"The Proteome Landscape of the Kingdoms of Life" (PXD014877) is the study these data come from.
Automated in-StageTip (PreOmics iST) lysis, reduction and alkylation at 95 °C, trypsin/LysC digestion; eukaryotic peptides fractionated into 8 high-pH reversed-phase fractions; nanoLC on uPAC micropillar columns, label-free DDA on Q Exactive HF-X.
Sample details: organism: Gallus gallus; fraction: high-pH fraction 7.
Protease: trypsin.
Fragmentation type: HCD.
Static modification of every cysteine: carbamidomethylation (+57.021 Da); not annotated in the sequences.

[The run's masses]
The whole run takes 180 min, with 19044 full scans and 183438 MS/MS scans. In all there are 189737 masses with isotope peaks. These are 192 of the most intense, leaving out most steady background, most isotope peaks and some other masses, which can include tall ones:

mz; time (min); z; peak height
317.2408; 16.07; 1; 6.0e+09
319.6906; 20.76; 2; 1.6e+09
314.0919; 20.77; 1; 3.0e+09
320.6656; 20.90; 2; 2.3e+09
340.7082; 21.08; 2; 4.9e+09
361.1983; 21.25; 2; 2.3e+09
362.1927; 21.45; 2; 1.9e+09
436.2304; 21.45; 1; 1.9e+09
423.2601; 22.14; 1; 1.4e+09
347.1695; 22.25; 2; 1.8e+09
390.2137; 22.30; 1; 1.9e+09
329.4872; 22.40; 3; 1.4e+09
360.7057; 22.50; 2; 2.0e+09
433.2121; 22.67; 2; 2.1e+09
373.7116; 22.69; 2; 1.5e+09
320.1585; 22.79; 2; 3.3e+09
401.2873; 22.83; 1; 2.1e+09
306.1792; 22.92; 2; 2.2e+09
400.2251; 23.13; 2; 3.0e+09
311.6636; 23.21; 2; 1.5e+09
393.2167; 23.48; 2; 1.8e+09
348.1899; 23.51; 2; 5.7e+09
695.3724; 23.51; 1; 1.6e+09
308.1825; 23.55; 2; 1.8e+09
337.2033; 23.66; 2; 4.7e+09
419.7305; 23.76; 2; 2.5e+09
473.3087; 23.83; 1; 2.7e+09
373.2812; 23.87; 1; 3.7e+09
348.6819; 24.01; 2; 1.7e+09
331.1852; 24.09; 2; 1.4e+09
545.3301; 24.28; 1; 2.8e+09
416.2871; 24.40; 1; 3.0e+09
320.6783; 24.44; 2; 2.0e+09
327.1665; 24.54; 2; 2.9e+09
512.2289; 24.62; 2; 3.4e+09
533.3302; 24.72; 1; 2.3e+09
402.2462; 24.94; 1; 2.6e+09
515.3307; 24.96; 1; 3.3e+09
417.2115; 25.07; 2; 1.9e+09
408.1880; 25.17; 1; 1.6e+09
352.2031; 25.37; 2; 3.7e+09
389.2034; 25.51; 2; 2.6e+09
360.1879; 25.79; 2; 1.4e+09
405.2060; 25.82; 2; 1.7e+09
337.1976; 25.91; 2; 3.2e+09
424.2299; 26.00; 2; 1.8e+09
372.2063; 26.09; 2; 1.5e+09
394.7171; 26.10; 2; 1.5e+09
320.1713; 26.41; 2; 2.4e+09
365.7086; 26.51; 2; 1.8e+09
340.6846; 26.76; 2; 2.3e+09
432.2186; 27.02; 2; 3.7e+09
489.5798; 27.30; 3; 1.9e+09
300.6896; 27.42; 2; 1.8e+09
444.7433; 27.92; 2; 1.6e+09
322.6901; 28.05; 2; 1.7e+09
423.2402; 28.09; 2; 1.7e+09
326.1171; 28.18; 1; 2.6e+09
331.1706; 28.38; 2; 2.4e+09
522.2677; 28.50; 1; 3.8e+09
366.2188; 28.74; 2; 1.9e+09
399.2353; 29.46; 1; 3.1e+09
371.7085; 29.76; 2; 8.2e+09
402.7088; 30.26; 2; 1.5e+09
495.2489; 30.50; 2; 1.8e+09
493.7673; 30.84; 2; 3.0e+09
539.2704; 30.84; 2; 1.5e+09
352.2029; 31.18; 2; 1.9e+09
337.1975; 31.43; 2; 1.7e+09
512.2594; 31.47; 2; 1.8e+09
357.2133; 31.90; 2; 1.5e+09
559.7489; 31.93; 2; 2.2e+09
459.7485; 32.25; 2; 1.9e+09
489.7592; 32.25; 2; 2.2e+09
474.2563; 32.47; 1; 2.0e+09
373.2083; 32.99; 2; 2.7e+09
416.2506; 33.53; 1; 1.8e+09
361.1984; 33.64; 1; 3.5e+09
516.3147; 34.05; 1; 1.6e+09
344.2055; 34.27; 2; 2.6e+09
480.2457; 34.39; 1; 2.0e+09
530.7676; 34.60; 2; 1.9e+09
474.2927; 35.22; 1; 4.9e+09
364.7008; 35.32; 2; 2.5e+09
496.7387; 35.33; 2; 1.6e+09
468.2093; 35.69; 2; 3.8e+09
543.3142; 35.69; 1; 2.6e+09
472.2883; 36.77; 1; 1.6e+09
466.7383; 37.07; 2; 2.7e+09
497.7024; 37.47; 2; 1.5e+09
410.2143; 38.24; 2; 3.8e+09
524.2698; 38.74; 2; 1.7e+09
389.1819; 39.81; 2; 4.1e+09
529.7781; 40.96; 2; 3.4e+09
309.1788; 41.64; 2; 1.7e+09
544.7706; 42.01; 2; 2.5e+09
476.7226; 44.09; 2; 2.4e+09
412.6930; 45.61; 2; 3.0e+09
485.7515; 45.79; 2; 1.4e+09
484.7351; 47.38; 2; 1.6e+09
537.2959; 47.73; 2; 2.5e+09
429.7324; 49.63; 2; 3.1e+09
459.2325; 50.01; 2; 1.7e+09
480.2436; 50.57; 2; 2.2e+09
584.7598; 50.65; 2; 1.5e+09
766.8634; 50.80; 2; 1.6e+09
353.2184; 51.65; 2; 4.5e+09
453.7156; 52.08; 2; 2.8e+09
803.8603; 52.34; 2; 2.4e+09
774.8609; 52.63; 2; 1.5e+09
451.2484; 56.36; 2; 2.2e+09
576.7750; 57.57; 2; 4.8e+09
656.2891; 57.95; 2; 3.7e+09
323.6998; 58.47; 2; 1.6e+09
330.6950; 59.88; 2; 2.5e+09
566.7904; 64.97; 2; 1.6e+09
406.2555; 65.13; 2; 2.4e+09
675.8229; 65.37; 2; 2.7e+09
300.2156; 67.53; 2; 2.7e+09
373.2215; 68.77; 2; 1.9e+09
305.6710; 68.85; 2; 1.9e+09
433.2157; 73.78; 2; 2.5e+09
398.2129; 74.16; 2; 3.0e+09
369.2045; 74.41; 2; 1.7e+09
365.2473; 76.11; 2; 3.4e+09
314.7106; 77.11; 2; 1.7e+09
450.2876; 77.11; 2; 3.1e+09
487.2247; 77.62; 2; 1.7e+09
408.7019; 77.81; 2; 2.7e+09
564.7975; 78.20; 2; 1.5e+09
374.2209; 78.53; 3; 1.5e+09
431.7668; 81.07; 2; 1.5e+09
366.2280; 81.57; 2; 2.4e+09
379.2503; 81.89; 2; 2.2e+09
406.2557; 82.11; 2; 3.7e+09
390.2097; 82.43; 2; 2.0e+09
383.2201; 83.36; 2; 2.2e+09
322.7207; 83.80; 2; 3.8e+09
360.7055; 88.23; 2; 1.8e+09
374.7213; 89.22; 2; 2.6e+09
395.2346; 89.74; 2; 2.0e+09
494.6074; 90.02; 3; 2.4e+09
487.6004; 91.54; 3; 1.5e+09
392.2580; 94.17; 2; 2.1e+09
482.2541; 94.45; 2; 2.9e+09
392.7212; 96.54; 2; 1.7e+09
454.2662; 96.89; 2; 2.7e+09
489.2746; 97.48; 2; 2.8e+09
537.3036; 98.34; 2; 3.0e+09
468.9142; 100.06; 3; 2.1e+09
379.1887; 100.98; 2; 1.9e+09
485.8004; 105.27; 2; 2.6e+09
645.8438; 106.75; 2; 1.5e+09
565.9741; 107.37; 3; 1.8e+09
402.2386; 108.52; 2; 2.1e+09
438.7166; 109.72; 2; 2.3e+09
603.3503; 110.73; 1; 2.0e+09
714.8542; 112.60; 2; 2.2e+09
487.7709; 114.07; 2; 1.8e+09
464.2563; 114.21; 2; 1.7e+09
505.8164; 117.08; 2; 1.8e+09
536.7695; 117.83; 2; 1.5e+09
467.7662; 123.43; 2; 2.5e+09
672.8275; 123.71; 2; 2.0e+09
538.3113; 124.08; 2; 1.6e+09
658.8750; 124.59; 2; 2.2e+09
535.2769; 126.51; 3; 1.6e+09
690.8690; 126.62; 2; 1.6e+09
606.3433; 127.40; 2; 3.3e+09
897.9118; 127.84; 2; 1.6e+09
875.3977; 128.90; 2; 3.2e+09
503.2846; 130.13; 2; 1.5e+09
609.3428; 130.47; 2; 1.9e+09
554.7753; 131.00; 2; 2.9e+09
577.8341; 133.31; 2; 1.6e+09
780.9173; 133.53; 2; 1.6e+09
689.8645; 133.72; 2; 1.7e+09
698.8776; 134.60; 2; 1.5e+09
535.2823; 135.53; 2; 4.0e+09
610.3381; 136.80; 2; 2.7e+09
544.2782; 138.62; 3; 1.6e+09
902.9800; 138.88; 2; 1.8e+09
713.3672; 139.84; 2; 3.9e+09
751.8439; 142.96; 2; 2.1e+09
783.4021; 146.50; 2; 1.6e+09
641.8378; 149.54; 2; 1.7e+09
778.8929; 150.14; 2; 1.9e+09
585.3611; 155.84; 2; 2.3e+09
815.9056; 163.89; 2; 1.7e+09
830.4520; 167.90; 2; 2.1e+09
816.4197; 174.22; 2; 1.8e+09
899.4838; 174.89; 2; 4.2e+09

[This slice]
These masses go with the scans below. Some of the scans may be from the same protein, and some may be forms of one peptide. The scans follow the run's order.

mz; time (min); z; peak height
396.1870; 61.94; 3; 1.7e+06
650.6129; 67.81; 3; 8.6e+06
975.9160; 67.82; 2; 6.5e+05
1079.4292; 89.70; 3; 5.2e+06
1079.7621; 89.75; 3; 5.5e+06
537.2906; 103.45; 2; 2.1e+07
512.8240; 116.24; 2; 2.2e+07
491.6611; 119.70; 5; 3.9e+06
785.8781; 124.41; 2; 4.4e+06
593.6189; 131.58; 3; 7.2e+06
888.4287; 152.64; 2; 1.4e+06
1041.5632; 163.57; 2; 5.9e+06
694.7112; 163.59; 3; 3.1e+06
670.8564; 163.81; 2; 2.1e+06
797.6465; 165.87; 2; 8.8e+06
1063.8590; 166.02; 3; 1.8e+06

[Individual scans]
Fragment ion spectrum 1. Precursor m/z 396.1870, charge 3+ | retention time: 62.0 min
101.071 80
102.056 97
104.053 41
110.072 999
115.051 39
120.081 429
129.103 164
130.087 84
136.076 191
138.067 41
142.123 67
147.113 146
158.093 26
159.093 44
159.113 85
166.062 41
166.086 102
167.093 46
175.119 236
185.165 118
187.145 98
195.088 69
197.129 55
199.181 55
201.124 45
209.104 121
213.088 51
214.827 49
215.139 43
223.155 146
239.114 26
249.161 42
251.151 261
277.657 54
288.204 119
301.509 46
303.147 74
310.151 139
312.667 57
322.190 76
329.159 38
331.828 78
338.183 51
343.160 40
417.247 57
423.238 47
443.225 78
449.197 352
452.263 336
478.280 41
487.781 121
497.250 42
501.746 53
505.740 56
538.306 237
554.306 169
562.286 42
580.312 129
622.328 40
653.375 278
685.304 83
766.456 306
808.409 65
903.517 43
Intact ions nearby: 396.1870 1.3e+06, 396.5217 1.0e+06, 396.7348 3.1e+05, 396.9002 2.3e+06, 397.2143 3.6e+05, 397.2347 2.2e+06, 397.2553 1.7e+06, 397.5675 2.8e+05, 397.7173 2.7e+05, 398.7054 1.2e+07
Interpretation: unknown

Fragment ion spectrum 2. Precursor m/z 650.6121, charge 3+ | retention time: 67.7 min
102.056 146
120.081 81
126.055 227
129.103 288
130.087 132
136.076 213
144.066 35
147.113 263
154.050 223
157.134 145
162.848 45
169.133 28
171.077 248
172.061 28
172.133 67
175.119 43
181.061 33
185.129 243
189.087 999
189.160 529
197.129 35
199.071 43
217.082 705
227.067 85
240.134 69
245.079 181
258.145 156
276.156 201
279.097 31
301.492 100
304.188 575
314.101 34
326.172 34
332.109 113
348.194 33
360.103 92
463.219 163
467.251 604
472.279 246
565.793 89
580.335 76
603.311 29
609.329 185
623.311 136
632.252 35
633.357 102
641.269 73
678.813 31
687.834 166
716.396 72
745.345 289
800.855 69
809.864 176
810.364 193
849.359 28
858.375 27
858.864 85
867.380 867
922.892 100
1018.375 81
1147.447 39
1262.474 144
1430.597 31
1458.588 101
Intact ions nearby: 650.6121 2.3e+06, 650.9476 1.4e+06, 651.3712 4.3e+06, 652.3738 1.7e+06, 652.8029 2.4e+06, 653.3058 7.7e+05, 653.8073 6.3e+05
Interpretation: SEDEDEDEERPFPVEK
Reliability: almost certain
Other possibilities: nothing close
Peaks accounted for: 189.087 = a2, 867.380 = y14++, 217.082 = b2, 745.345 = y12++, 129.103 = y1-H2O, 147.113 = y1, 472.279 = y4, 276.156 = y2, 810.364 = y13++ iso1, 245.079 = int ED, 809.864 = y13++, 687.834 = y11++, 258.145 = y2-H2O, 102.056 = Imm-E, 623.311 = y10++, 130.087 = y1-NH3, 332.109 = b3, 922.892 = y15-H2O++, 360.103 = int DED, 565.793 = y9++, 227.067 = int ED-H2O, 858.864 = y14-NH3++, 120.081 = Imm-F, 716.396 = y6, 800.855 = y13-H2O++, 199.071 = b2-H2O, 197.129 = int PV, 314.101 = b3-H2O, 326.172 = int PVE, 169.133 = int PV-CO, 858.375 = y14-H2O++

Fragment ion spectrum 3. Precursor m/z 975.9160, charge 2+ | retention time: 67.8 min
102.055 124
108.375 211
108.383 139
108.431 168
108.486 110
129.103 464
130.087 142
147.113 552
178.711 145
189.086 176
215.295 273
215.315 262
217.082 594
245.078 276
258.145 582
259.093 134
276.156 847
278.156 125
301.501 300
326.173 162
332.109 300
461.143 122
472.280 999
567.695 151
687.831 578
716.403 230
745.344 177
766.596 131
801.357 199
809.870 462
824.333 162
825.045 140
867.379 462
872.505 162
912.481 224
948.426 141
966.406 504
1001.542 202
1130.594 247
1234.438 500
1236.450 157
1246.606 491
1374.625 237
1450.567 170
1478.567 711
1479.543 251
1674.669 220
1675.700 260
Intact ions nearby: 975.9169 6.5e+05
Interpretation: SEDEDEDEERPFPVEK as its M+1 isotope
Reliability: almost certain
Other possibilities: nothing close
Peaks accounted for: 472.280 = y4, 276.156 = y2, 1478.567 = b12, 217.082 = b2, 258.145 = y2-H2O, 687.831 = y11++, 147.113 = y1, 966.406 = precursor-H2O++, 1234.438 = b10, 129.103 = y1-H2O, 809.870 = y13++, 867.379 = y14++, 332.109 = b3, 245.078 = int ED, 1130.594 = y9, 716.403 = y6, 1674.669 = b14, 1001.542 = y8, 801.357 = y13-NH3++, 745.344 = y12++, 189.086 = a2, 1450.567 = a12, 326.173 = int PVE, 872.505 = y7, 130.087 = y1-NH3, 259.093 = int EE, 102.055 = Imm-E, 461.143 = b4

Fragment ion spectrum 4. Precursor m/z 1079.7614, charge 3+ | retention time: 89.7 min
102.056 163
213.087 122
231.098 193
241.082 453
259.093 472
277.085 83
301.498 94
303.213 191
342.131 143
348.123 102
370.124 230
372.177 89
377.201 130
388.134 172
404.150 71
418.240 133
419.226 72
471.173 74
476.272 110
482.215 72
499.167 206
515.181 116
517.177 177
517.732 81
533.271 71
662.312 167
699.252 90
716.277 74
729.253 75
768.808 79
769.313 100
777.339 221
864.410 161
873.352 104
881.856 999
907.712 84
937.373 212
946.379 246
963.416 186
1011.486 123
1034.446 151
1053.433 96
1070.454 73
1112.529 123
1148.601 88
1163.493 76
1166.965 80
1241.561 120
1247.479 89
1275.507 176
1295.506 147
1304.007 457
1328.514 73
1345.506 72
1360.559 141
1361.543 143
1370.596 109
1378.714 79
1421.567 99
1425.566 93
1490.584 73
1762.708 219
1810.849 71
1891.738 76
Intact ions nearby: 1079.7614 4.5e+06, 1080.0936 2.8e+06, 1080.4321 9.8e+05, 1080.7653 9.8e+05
Interpretation: EEEELGGCNNNVEPEDEEEAWDEDDRK as its M+1 isotope
Reliability: almost certain
Other possibilities: nothing close
Peaks accounted for: 881.856 = y14++, 259.093 = b2, 1304.007 = y22++, 241.082 = b2-H2O, 946.379 = y15++, 370.124 = b3-H2O, 777.339 = y6, 1762.708 = y14, 937.373 = y15-H2O++, 499.167 = b4-H2O, 231.098 = a2, 303.213 = y2, 963.416 = y7, 517.177 = b4, 1275.507 = y21++, 388.134 = b3, 662.312 = y5, 102.056 = a1, 1034.446 = y8, 1295.506 = y22-NH3++, 342.131 = int PED, 1360.559 = y23++, 418.240 = y3, 873.352 = y14-NH3++, 769.313 = y12++ iso1, 1421.567 = y11, 372.177 = int EEL, 517.732 = y8++, 1166.965 = y19++, 768.808 = y12++, 1891.738 = y15, 1163.493 = y9, 729.253 = int PEDEEE, 471.173 = int EPED, 1328.514 = b12-NH3, 1345.506 = b12, 482.215 = y7++, 533.271 = y4

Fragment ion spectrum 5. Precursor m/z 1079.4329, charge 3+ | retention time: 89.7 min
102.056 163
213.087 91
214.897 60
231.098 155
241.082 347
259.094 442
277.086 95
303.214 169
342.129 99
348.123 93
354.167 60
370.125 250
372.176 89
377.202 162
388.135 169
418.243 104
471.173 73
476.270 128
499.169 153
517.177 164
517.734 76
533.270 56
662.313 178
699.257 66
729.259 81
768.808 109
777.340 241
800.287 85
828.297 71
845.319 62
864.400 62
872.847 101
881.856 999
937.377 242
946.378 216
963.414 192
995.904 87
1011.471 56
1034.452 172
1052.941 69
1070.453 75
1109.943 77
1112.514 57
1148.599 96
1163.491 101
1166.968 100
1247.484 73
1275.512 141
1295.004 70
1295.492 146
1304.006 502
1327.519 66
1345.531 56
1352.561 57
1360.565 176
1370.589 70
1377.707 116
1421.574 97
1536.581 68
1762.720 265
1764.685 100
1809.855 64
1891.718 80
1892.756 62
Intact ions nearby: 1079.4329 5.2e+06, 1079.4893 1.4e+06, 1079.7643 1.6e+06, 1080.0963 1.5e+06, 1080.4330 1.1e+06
Interpretation: EEEELGGCNNNVEPEDEEEAWDEDDRK
Reliability: almost certain
Other possibilities: nothing close
Peaks accounted for: 881.856 = y14++, 1304.006 = y22++, 259.094 = b2, 241.082 = b2-H2O, 1762.720 = y14, 370.125 = b3-H2O, 937.377 = y15-H2O++, 777.340 = y6, 946.378 = y15++, 963.414 = y7, 662.313 = y5, 1360.565 = y23++, 1034.452 = y8, 388.135 = b3, 303.214 = y2, 517.177 = b4, 102.056 = a1, 231.098 = a2, 499.169 = b4-H2O, 1295.492 = y22-NH3++, 1275.512 = y21++, 768.808 = y12++, 418.243 = y3, 1163.491 = y9, 872.847 = y14-H2O++, 1166.968 = y19++, 342.129 = int PED, 1421.574 = y11, 372.176 = int EEL, 995.904 = y16++, 729.259 = int PEDEEE, 1891.718 = y15, 1109.943 = y18++, 517.734 = y8++, 471.173 = int EPED, 1295.004 = y22-H2O++, 1052.941 = y17++, 1536.581 = y12, 1327.519 = b12-H2O, 354.167 = int EEL-H2O, 1345.531 = b12, 533.270 = y4
Another precursor seems to contribute: M(+15.99)EASDTETQSEETLIVTEK, 2+, precursor 1078.99. Ions: 277.086 = b2, 348.123 = b3, 377.202 = y3, 476.270 = y4, 1148.599 = y10, 1377.707 = y12, 1809.855 = y16

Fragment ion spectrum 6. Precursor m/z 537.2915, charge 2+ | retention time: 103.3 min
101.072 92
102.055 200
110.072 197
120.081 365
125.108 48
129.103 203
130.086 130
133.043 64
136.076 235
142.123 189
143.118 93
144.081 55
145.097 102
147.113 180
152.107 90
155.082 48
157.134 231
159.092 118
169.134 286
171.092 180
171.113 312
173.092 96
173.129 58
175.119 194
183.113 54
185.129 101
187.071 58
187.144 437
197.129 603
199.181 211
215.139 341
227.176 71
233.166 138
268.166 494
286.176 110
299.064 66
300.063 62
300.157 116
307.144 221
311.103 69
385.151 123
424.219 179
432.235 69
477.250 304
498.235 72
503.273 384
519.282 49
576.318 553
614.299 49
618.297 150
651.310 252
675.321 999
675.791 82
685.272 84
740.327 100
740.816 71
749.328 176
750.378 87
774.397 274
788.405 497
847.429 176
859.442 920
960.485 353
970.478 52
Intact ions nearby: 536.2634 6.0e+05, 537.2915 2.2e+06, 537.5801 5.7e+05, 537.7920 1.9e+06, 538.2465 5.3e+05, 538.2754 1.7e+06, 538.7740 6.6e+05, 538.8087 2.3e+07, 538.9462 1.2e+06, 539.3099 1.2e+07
Interpretation: LTALGDAWAR
Reliability: almost certain
Other possibilities: nothing close
Peaks accounted for: 675.321 = y6, 859.442 = y8, 197.129 = b2-H2O, 788.405 = y7, 268.166 = b3-H2O, 187.144 = a2, 503.273 = y4, 960.485 = y9, 215.139 = b2, 171.113 = int LG, 157.134 = int AL-CO, 175.119 = y1, 618.297 = y5, 159.092 = Imm-W, 286.176 = b3, 145.097 = int TA-CO, 185.129 = int AL, 173.092 = int TA, 143.118 = int LG-CO, 432.235 = y3, 187.071 = int DA, 155.082 = int TA-H2O

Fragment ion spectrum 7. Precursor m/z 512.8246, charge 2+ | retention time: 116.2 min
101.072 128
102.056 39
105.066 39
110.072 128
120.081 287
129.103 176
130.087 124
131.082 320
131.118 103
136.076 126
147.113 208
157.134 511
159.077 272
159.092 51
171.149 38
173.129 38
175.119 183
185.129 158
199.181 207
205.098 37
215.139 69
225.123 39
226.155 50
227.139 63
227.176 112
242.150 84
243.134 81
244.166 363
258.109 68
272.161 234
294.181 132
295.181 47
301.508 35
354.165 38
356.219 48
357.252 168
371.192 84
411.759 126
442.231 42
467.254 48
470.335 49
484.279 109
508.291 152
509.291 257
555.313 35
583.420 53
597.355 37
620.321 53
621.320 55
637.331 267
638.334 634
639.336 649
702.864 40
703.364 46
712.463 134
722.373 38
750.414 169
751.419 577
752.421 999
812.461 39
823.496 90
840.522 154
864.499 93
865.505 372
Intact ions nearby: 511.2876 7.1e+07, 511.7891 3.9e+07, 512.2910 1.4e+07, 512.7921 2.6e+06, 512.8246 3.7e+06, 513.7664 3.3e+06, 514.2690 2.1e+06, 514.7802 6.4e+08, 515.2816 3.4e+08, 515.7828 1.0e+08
Interpretation: ALQEIILPK
Reliability: almost certain
Other possibilities: nothing close
Peaks accounted for: 157.134 = a2, 244.166 = y2, 147.113 = y1, 129.103 = y1-H2O, 357.252 = y3, 185.129 = b2, 840.522 = y7, 712.463 = y6, 101.072 = Imm-Q, 411.759 = y7-H2O++, 130.087 = y1-NH3, 484.279 = int LQEI, 823.496 = y7-NH3, 371.192 = int LQE, 227.139 = y2-NH3, 583.420 = y5, 226.155 = y2-H2O, 470.335 = y4, 356.219 = int EII, 295.181 = b3-H2O, 442.231 = b4, 102.056 = Imm-E, 555.313 = b5

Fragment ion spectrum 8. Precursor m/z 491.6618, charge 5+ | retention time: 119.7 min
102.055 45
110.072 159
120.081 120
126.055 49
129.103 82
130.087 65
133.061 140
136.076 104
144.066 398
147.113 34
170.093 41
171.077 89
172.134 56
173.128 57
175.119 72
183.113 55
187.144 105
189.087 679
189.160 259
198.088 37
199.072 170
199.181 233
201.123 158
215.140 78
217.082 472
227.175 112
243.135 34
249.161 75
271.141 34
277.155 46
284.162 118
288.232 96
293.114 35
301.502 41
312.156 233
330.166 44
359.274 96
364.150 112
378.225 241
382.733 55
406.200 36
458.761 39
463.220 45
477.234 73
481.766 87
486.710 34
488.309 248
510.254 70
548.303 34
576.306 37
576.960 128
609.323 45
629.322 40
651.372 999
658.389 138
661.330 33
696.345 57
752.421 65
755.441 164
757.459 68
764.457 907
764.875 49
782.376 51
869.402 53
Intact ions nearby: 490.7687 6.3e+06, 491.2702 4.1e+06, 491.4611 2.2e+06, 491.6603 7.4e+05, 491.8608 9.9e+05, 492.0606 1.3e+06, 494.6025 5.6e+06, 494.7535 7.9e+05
Interpretation: LLEVNGVSLHCAEHHVAVEALR as its M+1 isotope
Reliability: more likely than not
Other possibilities: nothing close
Peaks accounted for: 199.181 = a2, 110.072 = Imm-H, 658.389 = y6, 576.960 = y15+++, 227.175 = b2, 175.119 = y1, 510.254 = y13+++, 757.459 = y7, 696.345 = y12++, 764.875 = y13++, 102.055 = Imm-E, 609.323 = b6-NH3

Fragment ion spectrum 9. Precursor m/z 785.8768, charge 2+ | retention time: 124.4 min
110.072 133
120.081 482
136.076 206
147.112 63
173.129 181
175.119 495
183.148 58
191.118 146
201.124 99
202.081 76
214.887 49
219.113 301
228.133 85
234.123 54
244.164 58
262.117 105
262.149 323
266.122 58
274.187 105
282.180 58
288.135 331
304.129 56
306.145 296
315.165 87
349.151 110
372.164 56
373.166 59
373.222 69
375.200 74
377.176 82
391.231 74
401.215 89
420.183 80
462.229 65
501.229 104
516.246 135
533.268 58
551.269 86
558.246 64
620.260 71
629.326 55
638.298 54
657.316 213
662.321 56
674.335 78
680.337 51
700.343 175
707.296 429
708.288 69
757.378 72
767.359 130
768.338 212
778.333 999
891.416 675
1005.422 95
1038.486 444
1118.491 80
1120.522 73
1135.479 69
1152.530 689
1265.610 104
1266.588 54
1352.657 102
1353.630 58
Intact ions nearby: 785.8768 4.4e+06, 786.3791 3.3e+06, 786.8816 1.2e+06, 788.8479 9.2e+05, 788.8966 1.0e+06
Interpretation: FASINFIASQDDSR
Reliability: almost certain
Other possibilities: nothing close
Peaks accounted for: 778.333 = y7, 1152.530 = y10, 891.416 = y8, 175.119 = y1, 120.081 = Imm-F, 1038.486 = y9, 707.296 = y6, 288.135 = b3-H2O, 262.149 = y2, 219.113 = b2, 306.145 = b3, 173.129 = int SI-CO, 191.118 = a2, 516.246 = b5-NH3, 262.117 = int NF, 1265.610 = y11, 1352.657 = y12, 201.124 = int SI, 401.215 = b4-H2O, 315.165 = int SIN, 228.133 = int IN, 377.176 = y3, 375.200 = int INF, 620.260 = y5, 533.268 = b5, 234.123 = int NF-CO, 680.337 = b6

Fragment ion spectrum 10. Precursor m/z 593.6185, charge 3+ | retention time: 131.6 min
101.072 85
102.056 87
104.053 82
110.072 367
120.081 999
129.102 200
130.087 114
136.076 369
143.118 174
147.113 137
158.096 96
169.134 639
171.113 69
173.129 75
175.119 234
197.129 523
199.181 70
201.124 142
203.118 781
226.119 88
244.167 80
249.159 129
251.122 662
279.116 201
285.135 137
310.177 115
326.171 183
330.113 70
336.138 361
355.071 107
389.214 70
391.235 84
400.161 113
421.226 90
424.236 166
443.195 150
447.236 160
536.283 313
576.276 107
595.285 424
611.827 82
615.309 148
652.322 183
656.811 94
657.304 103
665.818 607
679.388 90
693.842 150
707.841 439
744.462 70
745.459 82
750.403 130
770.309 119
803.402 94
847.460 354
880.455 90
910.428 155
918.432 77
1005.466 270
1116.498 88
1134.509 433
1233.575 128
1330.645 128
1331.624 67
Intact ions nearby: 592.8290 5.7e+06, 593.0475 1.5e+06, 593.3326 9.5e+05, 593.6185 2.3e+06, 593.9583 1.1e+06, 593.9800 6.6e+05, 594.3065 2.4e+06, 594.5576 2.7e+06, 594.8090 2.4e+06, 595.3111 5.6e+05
Interpretation: FMGLPVESDNLEHYK
Reliability: almost certain
Other possibilities: nothing close
Peaks accounted for: 120.081 = Imm-F, 251.122 = a2, 169.134 = int PV-CO, 665.818 = y11++, 197.129 = int PV, 1134.509 = y9, 136.076 = Imm-Y, 110.072 = Imm-H, 336.138 = b3, 1005.466 = y8, 279.116 = b2, 129.102 = y1-H2O, 326.171 = int PVE, 143.118 = int GL-CO, 447.236 = y3, 147.113 = y1, 1233.575 = y10, 310.177 = y2, 130.087 = y1-NH3, 576.276 = y4, 657.304 = y11-NH3++, 803.402 = y6, 656.811 = y11-H2O++, 1116.498 = y9-H2O, 102.056 = Imm-E, 104.053 = Imm-M, 918.432 = y7, 171.113 = int GL
Another precursor seems to contribute: FHDPDSAVVAQHLTNTVFVDR, 4+, precursor 592.80. Ions: 175.119 = y1, 285.135 = b2, 389.214 = y3, 400.161 = b3, 536.283 = y4, 770.309 = b7

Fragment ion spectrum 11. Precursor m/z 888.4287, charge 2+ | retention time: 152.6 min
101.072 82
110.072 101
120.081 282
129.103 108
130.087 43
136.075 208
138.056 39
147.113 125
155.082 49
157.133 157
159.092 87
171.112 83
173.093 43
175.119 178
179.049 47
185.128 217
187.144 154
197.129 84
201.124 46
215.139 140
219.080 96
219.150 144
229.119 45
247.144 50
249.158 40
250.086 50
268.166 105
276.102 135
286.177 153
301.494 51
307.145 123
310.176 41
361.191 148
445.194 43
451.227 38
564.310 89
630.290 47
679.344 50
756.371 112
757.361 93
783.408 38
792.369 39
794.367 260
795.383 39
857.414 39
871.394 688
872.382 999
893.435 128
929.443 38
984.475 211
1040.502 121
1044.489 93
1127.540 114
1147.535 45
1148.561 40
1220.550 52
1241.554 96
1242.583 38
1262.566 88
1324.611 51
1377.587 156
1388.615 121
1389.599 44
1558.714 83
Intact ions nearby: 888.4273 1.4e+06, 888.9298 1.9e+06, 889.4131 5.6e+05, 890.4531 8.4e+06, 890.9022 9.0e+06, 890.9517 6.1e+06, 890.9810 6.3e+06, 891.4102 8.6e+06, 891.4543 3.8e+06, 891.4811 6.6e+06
Interpretation: ALTLDDYLN(+0.98)GNFQYK
Reliability: highly likely
Other possibilities: ALTLDDYLNGN(+0.98)FQYK (less likely)
Positional isomers that this scan does not fully resolve.
Fragments explained for the first candidate: 871.394 = y7, 120.081 = Imm-F, 185.128 = b2, 984.475 = y8, 136.075 = Imm-Y, 157.133 = a2, 1377.587 = y11, 286.177 = b3, 147.113 = y1, 756.371 = y6, 129.103 = y1-H2O, 268.166 = b3-H2O, 1262.566 = y10, 101.072 = Imm-Q, 1147.535 = y9, 130.087 = y1-NH3, 445.194 = int TLDD, 310.176 = y2, 792.369 = b7

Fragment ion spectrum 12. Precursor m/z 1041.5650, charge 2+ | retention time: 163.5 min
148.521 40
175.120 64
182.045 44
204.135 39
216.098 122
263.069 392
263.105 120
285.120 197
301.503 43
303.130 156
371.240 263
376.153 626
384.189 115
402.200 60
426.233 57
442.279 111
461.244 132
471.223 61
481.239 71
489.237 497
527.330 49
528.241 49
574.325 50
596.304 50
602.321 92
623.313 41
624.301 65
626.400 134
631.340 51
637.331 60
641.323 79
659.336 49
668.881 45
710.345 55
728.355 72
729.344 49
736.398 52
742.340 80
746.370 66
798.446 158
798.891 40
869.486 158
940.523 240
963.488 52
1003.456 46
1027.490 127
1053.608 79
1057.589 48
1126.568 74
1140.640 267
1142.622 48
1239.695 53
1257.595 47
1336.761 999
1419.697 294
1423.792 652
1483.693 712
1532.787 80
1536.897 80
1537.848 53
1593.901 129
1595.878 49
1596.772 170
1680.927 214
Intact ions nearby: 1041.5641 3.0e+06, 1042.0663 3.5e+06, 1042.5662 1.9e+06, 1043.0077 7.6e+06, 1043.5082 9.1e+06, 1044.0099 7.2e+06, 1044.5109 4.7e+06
Interpretation: TNSVSGLSPVSLAAGDALAPVR
Reliability: almost certain
Other possibilities: nothing close
Peaks accounted for: 1336.761 = y14, 1423.792 = y15, 1140.640 = y12, 371.240 = y3, 940.523 = y10, 1680.927 = y18, 285.120 = b3-H2O, 869.486 = y9, 798.446 = y8, 303.130 = b3, 626.400 = y6, 1593.901 = y17, 216.098 = b2, 384.189 = b4-H2O, 442.279 = y4, 1053.608 = y11, 641.323 = b7-H2O, 728.355 = b8-H2O, 746.370 = b8, 175.120 = y1, 471.223 = b5-H2O, 402.200 = b4, 631.340 = a7, 729.344 = b8-NH3, 659.336 = b7, 528.241 = b6-H2O, 668.881 = y14++

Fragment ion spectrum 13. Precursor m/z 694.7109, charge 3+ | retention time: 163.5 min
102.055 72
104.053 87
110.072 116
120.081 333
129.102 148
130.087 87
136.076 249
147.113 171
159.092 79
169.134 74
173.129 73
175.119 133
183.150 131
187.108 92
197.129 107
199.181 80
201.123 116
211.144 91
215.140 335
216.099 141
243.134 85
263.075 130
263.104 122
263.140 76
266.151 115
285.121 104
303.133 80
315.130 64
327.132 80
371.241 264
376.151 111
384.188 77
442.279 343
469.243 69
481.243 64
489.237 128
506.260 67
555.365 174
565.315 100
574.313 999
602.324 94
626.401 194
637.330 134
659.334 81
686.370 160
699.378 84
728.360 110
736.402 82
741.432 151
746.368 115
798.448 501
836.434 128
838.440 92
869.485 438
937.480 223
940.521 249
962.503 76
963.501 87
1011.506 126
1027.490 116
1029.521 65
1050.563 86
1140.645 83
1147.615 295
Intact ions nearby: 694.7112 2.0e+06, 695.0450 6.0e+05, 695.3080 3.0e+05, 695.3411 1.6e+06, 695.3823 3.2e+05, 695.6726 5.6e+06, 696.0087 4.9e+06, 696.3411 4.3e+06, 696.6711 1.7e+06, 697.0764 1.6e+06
Same neutral mass as scan 12, at another charge and at about the same time. Shared peaks include scan 12's y1, y3, y4, y6, y8, y9, y10 and y12.
Interpretation: TNSVSGLSPVSLAAGDALAPVR
Reliability: almost certain
Other possibilities: nothing close
Peaks accounted for: 798.448 = y8, 869.485 = y9, 442.279 = y4, 371.241 = y3, 940.521 = y10, 626.401 = y6, 555.365 = y5, 741.432 = y7, 216.099 = b2, 175.119 = y1, 489.237 = b5, 1011.506 = b11-H2O, 746.368 = b8, 728.360 = b8-H2O, 285.121 = b3-H2O, 1140.645 = y12, 659.334 = b7, 303.133 = b3, 384.188 = b4-H2O, 1029.521 = b11, 315.130 = int AAGD
Another precursor seems to contribute: DM(+15.99)IILPEMVGSM(+15.99)VGVYNGK, 3+, precursor 695.67. Ions: 147.113 = y1, 481.243 = y4, 602.324 = b5, 637.330 = y6, 699.378 = b6, 736.402 = y7, 1027.490 = y10

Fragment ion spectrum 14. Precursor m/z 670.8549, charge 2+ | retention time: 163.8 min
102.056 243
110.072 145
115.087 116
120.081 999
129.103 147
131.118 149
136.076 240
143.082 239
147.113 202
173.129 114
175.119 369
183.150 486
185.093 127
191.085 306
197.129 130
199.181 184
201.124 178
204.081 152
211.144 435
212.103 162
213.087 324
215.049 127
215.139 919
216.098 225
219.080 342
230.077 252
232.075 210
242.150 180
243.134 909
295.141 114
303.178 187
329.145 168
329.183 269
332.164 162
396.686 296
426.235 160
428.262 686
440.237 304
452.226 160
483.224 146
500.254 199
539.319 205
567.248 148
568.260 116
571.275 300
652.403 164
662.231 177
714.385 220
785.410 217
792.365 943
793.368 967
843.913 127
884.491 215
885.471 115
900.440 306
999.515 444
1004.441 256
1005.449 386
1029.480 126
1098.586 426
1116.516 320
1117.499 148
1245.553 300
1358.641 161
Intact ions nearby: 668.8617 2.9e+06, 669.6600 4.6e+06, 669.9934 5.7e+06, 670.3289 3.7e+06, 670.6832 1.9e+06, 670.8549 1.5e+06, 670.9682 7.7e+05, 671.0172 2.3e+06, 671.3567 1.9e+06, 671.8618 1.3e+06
Interpretation: LEVDGITLW(+3.99)YK
Reliability: highly likely
Other possibilities: nothing close
Peaks accounted for: 215.139 = a2, 243.134 = b2, 999.515 = y8, 1098.586 = y9, 102.056 = Imm-E, 136.076 = Imm-Y, 714.385 = y5, 884.491 = y7, 147.113 = y1, 500.254 = y3, 129.103 = y1-H2O, 483.224 = y3-NH3

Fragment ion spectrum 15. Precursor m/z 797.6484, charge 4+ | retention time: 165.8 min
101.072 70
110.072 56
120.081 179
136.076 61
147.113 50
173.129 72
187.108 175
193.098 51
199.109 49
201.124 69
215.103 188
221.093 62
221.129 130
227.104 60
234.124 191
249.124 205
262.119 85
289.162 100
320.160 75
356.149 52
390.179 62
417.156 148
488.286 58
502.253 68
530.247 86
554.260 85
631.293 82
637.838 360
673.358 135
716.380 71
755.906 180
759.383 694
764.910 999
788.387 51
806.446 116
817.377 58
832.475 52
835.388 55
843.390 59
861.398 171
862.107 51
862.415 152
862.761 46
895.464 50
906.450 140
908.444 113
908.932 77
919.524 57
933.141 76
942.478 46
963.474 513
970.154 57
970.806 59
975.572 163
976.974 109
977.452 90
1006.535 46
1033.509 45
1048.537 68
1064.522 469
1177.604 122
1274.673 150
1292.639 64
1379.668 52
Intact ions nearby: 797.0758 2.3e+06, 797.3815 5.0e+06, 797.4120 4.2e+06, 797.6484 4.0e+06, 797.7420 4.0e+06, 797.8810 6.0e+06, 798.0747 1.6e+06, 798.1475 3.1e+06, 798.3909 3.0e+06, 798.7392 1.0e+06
Interpretation: NFQNVEYLLIHGTADDNVHFQNSAQIAK as its M+1 isotope
Reliability: more likely than not
Other possibilities: nothing close
Peaks accounted for: 234.124 = a2, 120.081 = Imm-F, 908.444 = y17++, 976.974 = y18++, 262.119 = b2, 933.141 = y25+++, 101.072 = Imm-Q, 201.124 = y2-NH3, 1292.639 = y23++, 390.179 = b3, 136.076 = Imm-Y, 110.072 = Imm-H, 862.107 = y23+++, 147.113 = y1, 1006.535 = y9, 1033.509 = y19++

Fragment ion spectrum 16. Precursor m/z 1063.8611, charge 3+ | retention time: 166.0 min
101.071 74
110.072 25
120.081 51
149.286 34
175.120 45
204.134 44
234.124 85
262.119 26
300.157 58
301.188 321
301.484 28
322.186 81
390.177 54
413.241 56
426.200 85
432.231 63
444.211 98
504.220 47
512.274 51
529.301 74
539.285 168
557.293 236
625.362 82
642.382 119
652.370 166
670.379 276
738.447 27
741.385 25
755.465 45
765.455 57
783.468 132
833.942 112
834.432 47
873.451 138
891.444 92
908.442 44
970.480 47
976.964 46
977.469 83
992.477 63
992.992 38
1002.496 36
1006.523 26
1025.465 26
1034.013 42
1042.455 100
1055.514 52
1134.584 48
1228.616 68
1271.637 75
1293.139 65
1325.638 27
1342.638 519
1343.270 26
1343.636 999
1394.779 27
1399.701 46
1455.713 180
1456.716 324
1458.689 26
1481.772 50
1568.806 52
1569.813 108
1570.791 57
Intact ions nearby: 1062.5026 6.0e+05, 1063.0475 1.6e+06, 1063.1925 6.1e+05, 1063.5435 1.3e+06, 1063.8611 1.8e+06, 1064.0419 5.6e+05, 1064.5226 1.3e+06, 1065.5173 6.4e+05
Interpretation: NFQNVEYLLIHGTADDN(+0.98)VHFQNSAQIAK as its M+2 isotope
Reliability: about even
Other possibilities: NFQNVEYLLIHGTADDNVHFQNSAQIAK as its M+3 isotope (less likely); NFQNVEYLLIHGTADDNVHFQN(+0.98)SAQIAK as its M+2 isotope (less likely)
Either deamidation, or the instrument picked a heavier isotope.
Fragments explained for the first candidate: 1456.716 = y13-NH3 iso1, 1455.713 = y13-NH3, 234.124 = a2, 977.469 = y18++, 101.071 = Imm-Q, 1228.616 = y22++, 1293.139 = y23++, 390.177 = b3, 120.081 = Imm-F, 504.220 = b4, 1399.701 = y25++, 1034.013 = y19++, 262.119 = b2, 1025.465 = y19-NH3++, 1006.523 = y9, 110.072 = Imm-H

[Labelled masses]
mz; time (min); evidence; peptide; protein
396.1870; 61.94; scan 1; unlabelled; -
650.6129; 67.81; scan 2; SEDEDEDEERPFPVEK; SCRIB
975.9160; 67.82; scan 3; SEDEDEDEERPFPVEK as its M+1 isotope; SCRIB
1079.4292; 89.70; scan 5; EEEELGGCNNNVEPEDEEEAWDEDDRK; SCRIB
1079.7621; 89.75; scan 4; EEEELGGCNNNVEPEDEEEAWDEDDRK as its M+1 isotope; SCRIB
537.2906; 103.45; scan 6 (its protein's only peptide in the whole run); LTALGDAWAR; SRA1 (rests on one peptide)
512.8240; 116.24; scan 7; ALQEIILPK; FAP
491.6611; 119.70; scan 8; LLEVNGVSLHCAEHHVAVEALR as its M+1 isotope (uncertain); SCRIB, if the peptide is right
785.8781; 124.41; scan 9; FASINFIASQDDSR; SCRIB
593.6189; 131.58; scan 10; FMGLPVESDNLEHYK; FAP
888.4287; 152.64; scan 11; ALTLDDYLN(+0.98)GNFQYK (site uncertain); FAP
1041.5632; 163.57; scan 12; TNSVSGLSPVSLAAGDALAPVR; SCRIB
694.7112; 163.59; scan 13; TNSVSGLSPVSLAAGDALAPVR; SCRIB
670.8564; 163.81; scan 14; LEVDGITLW(+3.99)YK; FAP
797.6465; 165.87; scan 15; NFQNVEYLLIHGTADDNVHFQNSAQIAK as its M+1 isotope (uncertain); FAP, if the peptide is right
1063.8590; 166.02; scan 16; NFQNVEYLLIHGTADDN(+0.98)VHFQNSAQIAK as its M+2 isotope (only a guess); FAP, if the peptide is right

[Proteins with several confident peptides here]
- Scans 2, 3, 4, 5, 9, 12 and 13: 4 peptides of Protein scribble homolog (SCRIB, A0A8V0XTC7). These scans cover residues 600-615, 656-682, 1442-1455 and 1669-1690 of its 1894 residues. Scan 8 may belong here too.
- Scans 7, 10, 11 and 14: 4 peptides of Fibroblast activation protein alpha (FAP, F1NDP3). These scans cover residues 40-54, 496-504, 510-520 and 663-677 of its 759 residues. Scans 15 and 16 may belong here too.